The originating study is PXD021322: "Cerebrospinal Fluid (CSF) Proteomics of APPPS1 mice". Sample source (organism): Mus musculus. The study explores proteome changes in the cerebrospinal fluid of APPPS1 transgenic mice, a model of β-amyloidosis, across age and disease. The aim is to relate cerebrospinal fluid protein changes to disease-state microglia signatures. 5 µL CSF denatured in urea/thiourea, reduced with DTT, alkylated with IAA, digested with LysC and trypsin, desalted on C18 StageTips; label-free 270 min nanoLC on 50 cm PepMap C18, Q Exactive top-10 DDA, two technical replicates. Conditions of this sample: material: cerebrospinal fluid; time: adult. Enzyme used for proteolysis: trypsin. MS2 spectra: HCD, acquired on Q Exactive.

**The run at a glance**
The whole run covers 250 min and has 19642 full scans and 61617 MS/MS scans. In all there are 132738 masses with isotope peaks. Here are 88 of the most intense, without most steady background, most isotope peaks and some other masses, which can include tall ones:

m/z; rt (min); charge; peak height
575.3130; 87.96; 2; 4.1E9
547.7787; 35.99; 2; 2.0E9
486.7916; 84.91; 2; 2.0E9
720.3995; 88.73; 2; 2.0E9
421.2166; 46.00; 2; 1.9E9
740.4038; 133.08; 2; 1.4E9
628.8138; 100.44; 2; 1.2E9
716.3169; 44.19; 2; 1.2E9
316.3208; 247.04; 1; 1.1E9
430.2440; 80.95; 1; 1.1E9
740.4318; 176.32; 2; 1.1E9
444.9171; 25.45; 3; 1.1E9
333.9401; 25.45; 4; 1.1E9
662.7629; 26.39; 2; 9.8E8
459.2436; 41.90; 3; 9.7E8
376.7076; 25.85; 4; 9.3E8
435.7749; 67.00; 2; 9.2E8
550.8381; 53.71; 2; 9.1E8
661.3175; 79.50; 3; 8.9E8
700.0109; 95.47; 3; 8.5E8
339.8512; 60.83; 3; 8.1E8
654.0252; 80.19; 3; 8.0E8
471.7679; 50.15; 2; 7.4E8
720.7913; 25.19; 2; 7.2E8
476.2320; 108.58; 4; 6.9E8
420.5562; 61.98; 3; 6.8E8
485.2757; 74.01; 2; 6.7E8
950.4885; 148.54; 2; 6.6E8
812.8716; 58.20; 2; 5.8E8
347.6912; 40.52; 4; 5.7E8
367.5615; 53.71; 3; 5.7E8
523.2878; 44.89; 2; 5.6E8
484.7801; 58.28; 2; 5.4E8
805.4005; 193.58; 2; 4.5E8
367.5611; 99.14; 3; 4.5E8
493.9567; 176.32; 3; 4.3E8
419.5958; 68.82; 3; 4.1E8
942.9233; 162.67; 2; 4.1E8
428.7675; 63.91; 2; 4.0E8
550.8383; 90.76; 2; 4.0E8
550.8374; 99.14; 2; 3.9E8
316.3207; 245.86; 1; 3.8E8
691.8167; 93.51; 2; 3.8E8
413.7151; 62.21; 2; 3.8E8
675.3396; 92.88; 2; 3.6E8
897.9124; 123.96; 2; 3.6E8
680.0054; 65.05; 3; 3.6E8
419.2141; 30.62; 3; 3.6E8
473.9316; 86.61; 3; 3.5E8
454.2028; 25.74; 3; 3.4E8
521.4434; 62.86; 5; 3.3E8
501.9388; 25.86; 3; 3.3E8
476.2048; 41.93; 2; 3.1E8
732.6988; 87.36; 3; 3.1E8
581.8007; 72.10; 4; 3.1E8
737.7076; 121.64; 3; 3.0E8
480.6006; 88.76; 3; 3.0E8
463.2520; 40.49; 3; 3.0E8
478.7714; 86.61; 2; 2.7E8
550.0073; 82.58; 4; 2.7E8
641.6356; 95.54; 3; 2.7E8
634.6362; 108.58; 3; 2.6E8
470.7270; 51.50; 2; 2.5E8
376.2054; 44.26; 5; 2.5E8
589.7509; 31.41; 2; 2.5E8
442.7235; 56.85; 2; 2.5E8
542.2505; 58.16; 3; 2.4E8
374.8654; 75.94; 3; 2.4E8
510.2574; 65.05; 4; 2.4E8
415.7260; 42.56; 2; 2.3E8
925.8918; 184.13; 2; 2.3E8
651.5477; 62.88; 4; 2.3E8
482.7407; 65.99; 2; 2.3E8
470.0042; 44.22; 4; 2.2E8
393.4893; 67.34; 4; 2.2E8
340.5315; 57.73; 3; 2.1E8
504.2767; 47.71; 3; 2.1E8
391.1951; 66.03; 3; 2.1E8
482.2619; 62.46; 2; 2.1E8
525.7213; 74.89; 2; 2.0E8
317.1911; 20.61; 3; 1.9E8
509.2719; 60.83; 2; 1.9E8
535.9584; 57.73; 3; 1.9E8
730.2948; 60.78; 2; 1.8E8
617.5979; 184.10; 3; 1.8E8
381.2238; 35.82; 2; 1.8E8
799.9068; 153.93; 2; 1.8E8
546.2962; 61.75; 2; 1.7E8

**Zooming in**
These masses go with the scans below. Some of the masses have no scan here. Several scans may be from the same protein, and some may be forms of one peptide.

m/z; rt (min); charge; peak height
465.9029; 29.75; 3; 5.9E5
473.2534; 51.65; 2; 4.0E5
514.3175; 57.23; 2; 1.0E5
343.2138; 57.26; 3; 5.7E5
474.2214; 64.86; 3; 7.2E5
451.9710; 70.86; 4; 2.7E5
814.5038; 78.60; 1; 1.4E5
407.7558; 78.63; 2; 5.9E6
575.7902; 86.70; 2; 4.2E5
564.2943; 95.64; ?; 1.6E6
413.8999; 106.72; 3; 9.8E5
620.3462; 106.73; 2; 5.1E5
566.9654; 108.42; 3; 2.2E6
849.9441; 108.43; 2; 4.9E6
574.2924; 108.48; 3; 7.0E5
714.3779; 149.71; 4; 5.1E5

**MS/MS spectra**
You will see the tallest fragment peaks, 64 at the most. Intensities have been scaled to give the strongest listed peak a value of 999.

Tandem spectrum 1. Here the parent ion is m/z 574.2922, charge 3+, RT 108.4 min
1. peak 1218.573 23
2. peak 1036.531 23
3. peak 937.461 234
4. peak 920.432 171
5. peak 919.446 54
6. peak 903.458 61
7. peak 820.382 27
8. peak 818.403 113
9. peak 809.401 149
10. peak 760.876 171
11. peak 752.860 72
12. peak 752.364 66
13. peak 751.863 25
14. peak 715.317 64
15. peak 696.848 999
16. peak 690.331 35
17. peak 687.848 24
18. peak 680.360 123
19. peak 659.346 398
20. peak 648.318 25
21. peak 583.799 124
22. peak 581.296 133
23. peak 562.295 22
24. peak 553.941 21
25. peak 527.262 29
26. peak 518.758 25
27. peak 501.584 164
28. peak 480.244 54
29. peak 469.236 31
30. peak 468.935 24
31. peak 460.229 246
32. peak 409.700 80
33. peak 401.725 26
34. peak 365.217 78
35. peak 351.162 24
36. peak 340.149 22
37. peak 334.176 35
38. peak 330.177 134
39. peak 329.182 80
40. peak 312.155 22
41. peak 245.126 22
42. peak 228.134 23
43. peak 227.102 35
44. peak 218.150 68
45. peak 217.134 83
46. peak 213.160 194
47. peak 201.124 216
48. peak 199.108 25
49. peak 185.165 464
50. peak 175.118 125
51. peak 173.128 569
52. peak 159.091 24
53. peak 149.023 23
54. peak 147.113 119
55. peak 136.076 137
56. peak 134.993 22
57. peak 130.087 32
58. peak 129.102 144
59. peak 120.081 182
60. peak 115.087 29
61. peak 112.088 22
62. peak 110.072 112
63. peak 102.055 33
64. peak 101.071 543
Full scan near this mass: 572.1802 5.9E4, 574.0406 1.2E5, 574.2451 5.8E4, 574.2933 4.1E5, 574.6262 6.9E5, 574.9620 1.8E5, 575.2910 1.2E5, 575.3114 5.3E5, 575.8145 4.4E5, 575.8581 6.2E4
Peak assignments: nothing assigned
Suggested sequence: no peptide assigned

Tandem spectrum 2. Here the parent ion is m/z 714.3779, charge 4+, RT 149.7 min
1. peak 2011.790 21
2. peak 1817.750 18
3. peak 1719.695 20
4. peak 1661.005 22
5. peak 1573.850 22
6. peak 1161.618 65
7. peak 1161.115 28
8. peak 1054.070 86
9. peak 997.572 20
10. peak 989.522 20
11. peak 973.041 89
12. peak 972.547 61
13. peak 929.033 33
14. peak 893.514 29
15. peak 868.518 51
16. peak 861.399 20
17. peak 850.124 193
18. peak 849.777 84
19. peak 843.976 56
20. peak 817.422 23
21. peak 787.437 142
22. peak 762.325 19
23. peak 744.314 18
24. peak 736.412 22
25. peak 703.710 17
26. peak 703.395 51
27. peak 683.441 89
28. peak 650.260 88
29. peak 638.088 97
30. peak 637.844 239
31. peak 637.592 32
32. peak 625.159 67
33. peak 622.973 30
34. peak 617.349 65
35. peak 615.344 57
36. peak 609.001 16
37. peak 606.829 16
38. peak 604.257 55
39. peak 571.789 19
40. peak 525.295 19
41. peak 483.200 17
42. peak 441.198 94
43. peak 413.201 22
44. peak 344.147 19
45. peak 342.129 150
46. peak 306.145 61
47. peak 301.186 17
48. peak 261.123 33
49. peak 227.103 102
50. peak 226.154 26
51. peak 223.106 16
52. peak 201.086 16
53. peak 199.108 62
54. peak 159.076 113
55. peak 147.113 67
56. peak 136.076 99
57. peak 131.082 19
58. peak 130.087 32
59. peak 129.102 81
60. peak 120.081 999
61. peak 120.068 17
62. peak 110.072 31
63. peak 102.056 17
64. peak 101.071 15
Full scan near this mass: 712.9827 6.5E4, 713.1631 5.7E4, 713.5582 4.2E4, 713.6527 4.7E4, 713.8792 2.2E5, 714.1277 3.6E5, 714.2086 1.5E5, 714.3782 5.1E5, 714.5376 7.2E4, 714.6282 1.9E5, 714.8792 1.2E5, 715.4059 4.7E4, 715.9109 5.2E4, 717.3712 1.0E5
Peak assignments: 101.071 (immonium Q), 102.056 (immonium E), 110.072 (immonium H), 120.081 (immonium F), 129.102 (y1-H2O), 130.087 (y1-NH3), 131.082 (a2), 136.076 (immonium Y), 147.113 (y1), 159.076 (b2), 199.108 (int. PE-CO), 226.154 (int. PK), 227.103 (int. PE), 306.145 (b3), 342.129 (int. PED), 441.198 (int. PEDV), 525.295 (y14(3+)), 604.257 (int. PEDVY), 617.349 (y11(2+)), 637.592 (y23(4+)), 637.844 (y23(4+) M+1), 683.441 (y6), 787.437 (y14(2+)), 817.422 (y22(3+)), 843.976 (y15(2+)), 849.777 (y23(3+)), 868.518 (y8), 893.514 (y16(2+)), 929.033 (y17(2+)), 972.547 (y18(2+)), 973.041 (y18(2+) M+1), 997.572 (y9), 1054.070 (y19(2+)), 1161.115 (y21(2+)), 1161.618 (y21(2+) M+1), 1573.850 (y14)
Suggested sequence: TGFPEDVYSAVLPKDVHEGQPLLNVK picked at isotope +2
Match probability: 99%
Not ruled out: none found

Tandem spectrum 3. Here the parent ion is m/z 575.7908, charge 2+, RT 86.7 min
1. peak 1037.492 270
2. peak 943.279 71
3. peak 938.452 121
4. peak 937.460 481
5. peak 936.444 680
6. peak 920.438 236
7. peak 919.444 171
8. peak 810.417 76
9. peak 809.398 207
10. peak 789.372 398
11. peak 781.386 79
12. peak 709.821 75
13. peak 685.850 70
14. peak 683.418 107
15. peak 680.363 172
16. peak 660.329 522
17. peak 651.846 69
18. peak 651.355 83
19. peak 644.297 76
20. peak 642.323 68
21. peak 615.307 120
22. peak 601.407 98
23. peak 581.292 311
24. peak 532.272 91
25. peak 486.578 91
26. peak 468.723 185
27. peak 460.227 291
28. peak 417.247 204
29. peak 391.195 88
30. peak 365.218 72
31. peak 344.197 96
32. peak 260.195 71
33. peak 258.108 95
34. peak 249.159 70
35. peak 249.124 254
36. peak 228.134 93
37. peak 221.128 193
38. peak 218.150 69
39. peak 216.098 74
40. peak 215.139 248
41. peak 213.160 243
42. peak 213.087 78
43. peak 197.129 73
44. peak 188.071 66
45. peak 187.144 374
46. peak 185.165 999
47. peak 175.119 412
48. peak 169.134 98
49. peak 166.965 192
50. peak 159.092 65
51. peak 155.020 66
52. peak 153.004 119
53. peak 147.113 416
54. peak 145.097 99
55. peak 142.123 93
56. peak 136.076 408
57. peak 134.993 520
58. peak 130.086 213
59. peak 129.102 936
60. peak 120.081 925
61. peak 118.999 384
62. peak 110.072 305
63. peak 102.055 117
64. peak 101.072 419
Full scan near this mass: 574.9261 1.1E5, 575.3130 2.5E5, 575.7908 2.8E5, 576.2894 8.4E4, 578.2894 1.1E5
Peak assignments: 101.072 (immonium Q), 102.055 (immonium E), 120.081 (immonium F), 175.119 (y1), 187.144 (a2), 197.129 (b2-H2O), 215.139 (b2), 344.197 (b3-H2O), 417.247 (y3), 468.723 (y7(2+)), 532.272 (y4), 642.323 (y5-H2O), 660.329 (y5), 789.372 (y6), 936.444 (y7), 1037.492 (y8)
Suggested sequence: LTFEQDIER
Match probability: 99%
Not ruled out: none found

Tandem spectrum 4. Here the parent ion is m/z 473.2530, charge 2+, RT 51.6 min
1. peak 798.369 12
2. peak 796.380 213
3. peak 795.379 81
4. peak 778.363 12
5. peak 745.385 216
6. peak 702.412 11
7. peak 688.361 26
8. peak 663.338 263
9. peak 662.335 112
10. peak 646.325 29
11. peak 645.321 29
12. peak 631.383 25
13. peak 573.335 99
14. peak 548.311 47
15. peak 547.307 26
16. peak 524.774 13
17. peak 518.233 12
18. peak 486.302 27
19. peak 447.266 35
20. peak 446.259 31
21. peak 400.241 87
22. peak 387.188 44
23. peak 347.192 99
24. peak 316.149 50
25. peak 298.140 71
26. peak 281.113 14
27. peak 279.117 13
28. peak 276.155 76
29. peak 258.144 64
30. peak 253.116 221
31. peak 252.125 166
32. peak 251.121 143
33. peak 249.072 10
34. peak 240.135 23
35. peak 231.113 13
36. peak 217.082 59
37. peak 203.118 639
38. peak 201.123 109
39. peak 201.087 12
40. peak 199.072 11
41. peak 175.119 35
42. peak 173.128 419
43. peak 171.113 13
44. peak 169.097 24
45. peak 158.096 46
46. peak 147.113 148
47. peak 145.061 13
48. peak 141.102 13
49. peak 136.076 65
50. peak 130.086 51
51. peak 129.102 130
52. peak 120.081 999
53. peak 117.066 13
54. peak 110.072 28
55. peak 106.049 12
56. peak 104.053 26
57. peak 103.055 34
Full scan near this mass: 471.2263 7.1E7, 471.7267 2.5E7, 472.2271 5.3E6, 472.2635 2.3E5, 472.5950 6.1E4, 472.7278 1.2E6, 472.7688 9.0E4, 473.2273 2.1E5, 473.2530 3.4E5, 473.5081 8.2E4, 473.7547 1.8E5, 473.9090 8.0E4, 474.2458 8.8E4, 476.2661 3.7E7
Peak assignments: 173.128 (a2), 175.119 (y1), 201.123 (b2), 240.135 (b3-H2O), 258.144 (b3), 486.302 (y4), 573.335 (y5), 688.361 (y6), 745.385 (y7)
Suggested sequence: SLGDSPTLR
Match probability: 98%
Not ruled out: none found

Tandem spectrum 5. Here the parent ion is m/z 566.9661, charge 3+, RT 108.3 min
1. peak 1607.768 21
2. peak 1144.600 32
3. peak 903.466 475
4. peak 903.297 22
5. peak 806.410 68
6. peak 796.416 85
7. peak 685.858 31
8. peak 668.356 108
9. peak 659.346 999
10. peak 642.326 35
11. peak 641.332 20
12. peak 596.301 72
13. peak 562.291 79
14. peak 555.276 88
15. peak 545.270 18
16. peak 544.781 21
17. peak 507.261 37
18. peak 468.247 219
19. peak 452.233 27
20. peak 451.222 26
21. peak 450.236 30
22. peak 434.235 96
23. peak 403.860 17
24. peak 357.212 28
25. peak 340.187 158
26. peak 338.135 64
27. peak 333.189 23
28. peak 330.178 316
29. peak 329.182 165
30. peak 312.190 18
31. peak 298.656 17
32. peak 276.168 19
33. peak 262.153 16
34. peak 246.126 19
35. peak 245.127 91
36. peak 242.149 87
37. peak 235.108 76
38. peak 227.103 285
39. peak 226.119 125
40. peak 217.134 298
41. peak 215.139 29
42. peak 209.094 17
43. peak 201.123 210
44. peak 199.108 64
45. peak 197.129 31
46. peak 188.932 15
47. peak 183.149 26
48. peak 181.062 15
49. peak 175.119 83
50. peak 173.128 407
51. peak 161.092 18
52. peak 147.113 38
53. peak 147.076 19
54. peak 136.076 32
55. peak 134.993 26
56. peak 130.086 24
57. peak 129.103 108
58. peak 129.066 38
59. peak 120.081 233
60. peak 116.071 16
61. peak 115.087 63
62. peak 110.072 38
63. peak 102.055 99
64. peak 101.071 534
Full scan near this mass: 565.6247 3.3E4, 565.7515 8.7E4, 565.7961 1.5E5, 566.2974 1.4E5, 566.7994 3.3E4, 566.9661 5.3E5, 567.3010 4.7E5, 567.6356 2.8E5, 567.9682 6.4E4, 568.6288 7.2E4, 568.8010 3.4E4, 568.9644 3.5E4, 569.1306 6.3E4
Peak assignments: 101.071 (immonium Q), 102.055 (immonium E), 120.081 (immonium F), 173.128 (a2), 175.119 (y1), 199.108 (int. PE-CO), 201.123 (b2), 209.094 (int. PE-H2O), 226.119 (int. QP), 227.103 (int. PE), 242.149 (int. LQ), 245.127 (y2-NH3), 262.153 (y2), 329.182 (b3), 330.178 (y6(2+)), 333.189 (y3), 340.187 (int. PEI), 434.235 (y4), 452.233 (y8(2+)), 468.247 (int. LQPE), 507.261 (y9-H2O(2+)), 545.270 (y5-NH3), 555.276 (b5), 562.291 (y5), 641.332 (y6-H2O), 642.326 (y6-NH3), 659.346 (y6), 668.356 (b6), 685.858 (y12(2+)), 796.416 (b7), 806.410 (y7), 903.466 (y8), 1144.600 (y10)
Suggested sequence: SLQPEIQPFPQTASR
Match probability: 99%
Not ruled out: none found

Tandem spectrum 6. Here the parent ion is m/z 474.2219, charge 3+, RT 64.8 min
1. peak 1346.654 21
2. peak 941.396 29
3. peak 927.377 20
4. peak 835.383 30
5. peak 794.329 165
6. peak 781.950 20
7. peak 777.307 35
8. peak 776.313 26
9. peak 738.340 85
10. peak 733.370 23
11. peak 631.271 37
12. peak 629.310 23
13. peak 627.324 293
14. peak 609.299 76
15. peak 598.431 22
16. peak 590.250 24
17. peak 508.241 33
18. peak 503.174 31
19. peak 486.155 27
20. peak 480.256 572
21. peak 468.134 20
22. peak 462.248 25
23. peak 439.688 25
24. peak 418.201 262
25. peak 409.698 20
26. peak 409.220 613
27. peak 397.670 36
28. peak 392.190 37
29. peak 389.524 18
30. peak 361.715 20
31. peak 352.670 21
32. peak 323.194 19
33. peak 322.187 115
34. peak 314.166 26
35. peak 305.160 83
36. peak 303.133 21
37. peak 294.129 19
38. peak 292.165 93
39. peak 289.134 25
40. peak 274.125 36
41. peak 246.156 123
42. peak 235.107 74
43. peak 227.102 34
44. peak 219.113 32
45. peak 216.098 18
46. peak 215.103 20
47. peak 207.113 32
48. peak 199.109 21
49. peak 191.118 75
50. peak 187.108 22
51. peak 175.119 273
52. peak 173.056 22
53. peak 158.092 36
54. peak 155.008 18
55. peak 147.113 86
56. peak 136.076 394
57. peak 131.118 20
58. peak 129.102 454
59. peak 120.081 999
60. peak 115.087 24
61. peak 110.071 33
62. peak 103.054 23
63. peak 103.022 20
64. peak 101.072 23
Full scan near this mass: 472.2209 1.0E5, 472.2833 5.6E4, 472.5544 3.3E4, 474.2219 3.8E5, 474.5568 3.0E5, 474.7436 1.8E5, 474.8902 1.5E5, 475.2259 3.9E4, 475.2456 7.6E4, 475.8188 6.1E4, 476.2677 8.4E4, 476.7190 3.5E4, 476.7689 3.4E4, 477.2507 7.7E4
Peak assignments: 120.081 (immonium F), 136.076 (immonium Y), 158.092 (y1-NH3), 173.056 (int. GD), 175.119 (y1), 191.118 (int. FA-CO), 207.113 (int. SF-CO), 219.113 (int. FA), 235.107 (int. SF), 292.165 (b2), 303.133 (b5-NH3(2+)), 305.160 (y2-NH3), 314.166 (y5(2+)), 322.187 (y2), 392.190 (y3-NH3), 397.670 (b7(2+)), 409.220 (y3), 462.248 (y4-H2O), 480.256 (y4), 508.241 (b4), 627.324 (y5), 776.313 (b7-H2O), 777.307 (b7-NH3), 794.329 (b7), 941.396 (b8)
Suggested sequence: YKTDNGDFASFR
Match probability: 95%
Not ruled out: none found

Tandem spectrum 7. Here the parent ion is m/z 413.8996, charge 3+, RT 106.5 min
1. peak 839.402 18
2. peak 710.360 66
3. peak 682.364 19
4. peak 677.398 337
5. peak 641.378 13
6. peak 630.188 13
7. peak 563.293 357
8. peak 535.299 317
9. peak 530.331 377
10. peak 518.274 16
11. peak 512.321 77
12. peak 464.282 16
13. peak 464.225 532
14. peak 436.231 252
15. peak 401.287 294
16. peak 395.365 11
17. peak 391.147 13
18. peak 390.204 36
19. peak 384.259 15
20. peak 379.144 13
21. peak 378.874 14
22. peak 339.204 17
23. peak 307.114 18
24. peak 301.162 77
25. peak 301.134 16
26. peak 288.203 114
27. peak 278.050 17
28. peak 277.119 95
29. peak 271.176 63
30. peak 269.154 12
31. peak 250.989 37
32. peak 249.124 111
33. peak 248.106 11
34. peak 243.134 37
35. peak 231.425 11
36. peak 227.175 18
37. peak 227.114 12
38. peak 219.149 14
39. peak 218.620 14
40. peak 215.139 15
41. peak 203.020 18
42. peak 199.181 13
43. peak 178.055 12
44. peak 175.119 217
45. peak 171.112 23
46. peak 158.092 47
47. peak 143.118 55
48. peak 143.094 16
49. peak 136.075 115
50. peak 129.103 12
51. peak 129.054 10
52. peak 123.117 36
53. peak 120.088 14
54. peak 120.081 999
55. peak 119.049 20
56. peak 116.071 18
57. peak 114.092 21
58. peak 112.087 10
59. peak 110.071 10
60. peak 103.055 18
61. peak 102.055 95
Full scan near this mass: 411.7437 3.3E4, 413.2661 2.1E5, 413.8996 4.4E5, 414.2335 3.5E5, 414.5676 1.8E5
Peak assignments: 102.055 (immonium E), 112.087 (immonium R-NH3), 120.081 (immonium F), 136.075 (immonium Y), 158.092 (y1-NH3), 175.119 (y1), 199.181 (int. LL-CO), 215.139 (int. EL-CO), 227.114 (b2-NH3), 227.175 (int. LL), 243.134 (int. EL), 249.124 (int. FE-CO), 271.176 (y2-NH3), 277.119 (int. FE), 288.203 (y2), 301.162 (b3), 339.204 (y5(2+)), 384.259 (y3-NH3), 390.204 (int. FEL), 401.287 (y3), 436.231 (a4), 464.225 (b4), 512.321 (y4-H2O), 530.331 (y4), 535.299 (a5), 563.293 (b5), 677.398 (y5), 682.364 (a6), 710.360 (b6), 839.402 (b7)
Suggested sequence: RSGYVFELLR
Match probability: 99%
Not ruled out: none found

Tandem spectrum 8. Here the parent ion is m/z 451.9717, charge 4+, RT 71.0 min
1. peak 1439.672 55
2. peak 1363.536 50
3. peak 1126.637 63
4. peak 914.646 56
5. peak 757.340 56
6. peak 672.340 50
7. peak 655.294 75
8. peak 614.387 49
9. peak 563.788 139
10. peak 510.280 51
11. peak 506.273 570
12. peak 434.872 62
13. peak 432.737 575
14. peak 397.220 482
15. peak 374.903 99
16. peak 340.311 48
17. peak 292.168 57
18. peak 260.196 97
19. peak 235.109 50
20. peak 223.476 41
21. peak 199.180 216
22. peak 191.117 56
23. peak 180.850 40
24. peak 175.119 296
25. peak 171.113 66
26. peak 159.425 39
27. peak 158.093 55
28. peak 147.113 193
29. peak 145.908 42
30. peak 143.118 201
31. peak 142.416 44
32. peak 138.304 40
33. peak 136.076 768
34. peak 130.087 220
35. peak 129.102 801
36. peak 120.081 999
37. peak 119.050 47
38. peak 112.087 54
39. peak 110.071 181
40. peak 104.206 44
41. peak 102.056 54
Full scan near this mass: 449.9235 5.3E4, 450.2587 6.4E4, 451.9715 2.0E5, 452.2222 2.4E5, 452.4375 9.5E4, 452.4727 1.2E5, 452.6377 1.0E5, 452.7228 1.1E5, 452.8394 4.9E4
Compared with scan 6, this peptide measures about 384.21 Da heavier. Shared peaks include that scan's b2 and y1. Moved by the same mass, divided by the ion's charge: scan 6's y5(2+) to 506.273 (y8(2+) here).
Peak assignments: 102.056 (immonium E), 112.087 (immonium R-NH3), 120.081 (immonium F), 136.076 (immonium Y), 158.093 (y1-NH3), 175.119 (y1), 235.109 (int. SF), 292.168 (b2), 397.220 (y6(2+)), 432.737 (y7(2+)), 506.273 (y8(2+)), 563.788 (y9(2+))
Suggested sequence: YKTDNGDFASFRVER
Match probability: 90%
Not ruled out: none found

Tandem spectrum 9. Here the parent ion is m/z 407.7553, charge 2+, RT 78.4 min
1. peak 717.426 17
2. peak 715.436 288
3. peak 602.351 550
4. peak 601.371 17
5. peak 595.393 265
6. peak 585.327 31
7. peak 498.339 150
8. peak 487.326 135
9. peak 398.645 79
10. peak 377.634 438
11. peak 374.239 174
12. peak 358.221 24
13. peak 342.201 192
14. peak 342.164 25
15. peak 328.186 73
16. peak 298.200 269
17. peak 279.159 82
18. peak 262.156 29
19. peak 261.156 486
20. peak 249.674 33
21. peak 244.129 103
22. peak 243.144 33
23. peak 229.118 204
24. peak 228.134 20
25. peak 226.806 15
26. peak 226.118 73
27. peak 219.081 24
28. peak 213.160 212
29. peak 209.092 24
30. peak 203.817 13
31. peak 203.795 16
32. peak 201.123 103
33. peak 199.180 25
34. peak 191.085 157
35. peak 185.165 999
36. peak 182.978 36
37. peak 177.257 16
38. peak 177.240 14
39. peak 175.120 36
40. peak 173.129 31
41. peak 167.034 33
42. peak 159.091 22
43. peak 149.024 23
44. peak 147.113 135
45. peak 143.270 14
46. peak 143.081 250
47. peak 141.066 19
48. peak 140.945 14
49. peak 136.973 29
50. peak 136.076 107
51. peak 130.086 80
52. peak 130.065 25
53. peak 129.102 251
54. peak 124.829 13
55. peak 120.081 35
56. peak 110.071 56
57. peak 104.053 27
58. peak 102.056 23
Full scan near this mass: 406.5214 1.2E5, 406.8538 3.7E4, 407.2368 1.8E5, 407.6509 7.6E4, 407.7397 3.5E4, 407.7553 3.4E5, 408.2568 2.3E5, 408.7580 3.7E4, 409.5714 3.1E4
Peak assignments: 129.102 (y1-H2O), 130.086 (y1-NH3), 147.113 (y1), 185.165 (a2), 201.123 (int. LD-CO), 213.160 (b2), 228.134 (int. IN), 229.118 (int. LD), 243.144 (y2-H2O), 244.129 (y2-NH3), 261.156 (y2), 328.186 (b3), 342.201 (int. LDL), 358.221 (y6(2+)), 374.239 (y3), 487.326 (y4), 585.327 (y5-NH3), 602.351 (y5), 715.436 (y6)
Suggested sequence: VLDLINK
Match probability: 99%
Not ruled out: none found

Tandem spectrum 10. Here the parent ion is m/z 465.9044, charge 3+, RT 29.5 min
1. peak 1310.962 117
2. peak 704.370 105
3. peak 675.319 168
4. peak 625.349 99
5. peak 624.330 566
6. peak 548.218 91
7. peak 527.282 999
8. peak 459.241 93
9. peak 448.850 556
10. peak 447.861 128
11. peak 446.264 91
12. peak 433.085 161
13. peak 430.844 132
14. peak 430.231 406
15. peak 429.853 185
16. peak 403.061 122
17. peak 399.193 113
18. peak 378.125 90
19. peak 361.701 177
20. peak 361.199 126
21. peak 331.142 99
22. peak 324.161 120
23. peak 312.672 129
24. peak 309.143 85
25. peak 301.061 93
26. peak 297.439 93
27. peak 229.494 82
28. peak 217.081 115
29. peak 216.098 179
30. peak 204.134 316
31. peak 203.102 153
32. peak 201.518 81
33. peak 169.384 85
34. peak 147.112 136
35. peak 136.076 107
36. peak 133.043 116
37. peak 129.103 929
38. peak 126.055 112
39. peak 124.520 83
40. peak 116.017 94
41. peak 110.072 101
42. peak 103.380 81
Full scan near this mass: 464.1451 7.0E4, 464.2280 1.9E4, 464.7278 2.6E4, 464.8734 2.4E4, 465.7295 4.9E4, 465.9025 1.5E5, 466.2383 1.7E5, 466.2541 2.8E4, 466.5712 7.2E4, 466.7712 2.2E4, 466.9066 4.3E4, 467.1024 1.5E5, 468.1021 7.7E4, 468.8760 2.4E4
Peak assignments: 129.103 (y1-H2O), 133.043 (immonium C(cam)), 147.112 (y1), 204.134 (y2), 217.081 (b2), 312.672 (y6(2+)), 331.142 (int. LGC[Carbamidomethyl]), 361.199 (y7(2+)), 430.231 (y4), 459.241 (int. KLGC[Carbamidomethyl]), 527.282 (y5), 624.330 (y6), 675.319 (b6), 704.370 (y7-NH3)
Suggested sequence: TDKLGC[Carbamidomethyl]PPPPEGK
Match probability: 99%
Not ruled out: none found

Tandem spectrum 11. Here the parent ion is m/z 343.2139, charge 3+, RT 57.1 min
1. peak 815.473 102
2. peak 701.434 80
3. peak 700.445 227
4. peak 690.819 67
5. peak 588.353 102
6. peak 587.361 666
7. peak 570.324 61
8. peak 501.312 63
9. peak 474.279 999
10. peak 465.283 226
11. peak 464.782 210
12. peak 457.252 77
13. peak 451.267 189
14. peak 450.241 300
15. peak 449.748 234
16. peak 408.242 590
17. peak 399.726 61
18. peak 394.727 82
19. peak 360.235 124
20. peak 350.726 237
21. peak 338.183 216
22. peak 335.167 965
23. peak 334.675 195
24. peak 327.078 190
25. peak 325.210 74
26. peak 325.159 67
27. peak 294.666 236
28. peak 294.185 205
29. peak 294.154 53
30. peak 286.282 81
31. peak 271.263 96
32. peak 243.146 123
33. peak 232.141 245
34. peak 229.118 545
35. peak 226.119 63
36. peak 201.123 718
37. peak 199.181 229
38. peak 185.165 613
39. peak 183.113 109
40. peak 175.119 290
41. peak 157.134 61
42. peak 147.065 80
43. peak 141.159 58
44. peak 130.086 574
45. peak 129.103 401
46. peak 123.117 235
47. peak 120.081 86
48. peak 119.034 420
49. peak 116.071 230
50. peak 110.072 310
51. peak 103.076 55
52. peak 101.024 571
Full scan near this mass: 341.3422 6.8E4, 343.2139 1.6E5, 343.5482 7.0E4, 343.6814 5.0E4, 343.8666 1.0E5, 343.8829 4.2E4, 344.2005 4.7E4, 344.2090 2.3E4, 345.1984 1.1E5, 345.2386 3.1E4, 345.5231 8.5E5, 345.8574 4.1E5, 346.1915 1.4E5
Relative to scan 9, the neutral mass is about 213.12 Da heavier. Shifted by that mass: that scan's y1 to 360.235 (y3 here), y2 to 474.279 (y4 here), y3 to 587.361 (y5 here), y4 to 700.445 (y6 here), y5 to 815.473 (y7 here).
Peak assignments: 175.119 (y1), 185.165 (a2), 232.141 (y2), 294.185 (y5(2+)), 350.726 (y6(2+)), 360.235 (y3), 399.726 (y7-NH3(2+)), 408.242 (y7(2+)), 457.252 (y4-NH3), 464.782 (y8(2+)), 465.283 (y8(2+) M+1), 474.279 (y4), 587.361 (y5), 700.445 (y6), 815.473 (y7)
Suggested sequence: VLDLINKGR
Match probability: 99%
Not ruled out: none found

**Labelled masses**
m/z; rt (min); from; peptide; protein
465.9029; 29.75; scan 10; TDKLGC[Carbamidomethyl]PPPPEGK; Hrg
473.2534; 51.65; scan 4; SLGDSPTLR; Sema6a
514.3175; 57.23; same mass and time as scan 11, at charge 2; VLDLINKGR; Hrg
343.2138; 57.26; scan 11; VLDLINKGR; Hrg
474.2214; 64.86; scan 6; YKTDNGDFASFR; Hrg
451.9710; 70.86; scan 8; YKTDNGDFASFRVER; Hrg
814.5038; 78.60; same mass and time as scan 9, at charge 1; VLDLINK; Hrg (or a close relative)
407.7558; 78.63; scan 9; VLDLINK; Hrg (or a close relative)
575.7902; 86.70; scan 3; LTFEQDIER; Sema6a
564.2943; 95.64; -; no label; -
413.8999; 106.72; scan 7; RSGYVFELLR; Hrg
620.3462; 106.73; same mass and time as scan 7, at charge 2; RSGYVFELLR; Hrg
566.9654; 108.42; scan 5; SLQPEIQPFPQTASR; Hrg
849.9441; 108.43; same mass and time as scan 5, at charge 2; SLQPEIQPFPQTASR; Hrg
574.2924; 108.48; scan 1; no label; -
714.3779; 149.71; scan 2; TGFPEDVYSAVLPKDVHEGQPLLNVK picked at isotope +2; Cdh2

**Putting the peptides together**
- Scans 3 and 4: 2 peptides of Semaphorin-6A (Sema6a, O35464). These scans cover residues 200-208 and 551-559 of its 1031 residues.
- Scans 5, 6, 7, 8, 9, 10 and 11: 7 peptides of Histidine-rich glycoprotein (Hrg, Q9ESB3). These scans cover residues 34-52, 163-177, 283-295 and 488-502 of its 525 residues. 1 of the peptides could also come from a close relative.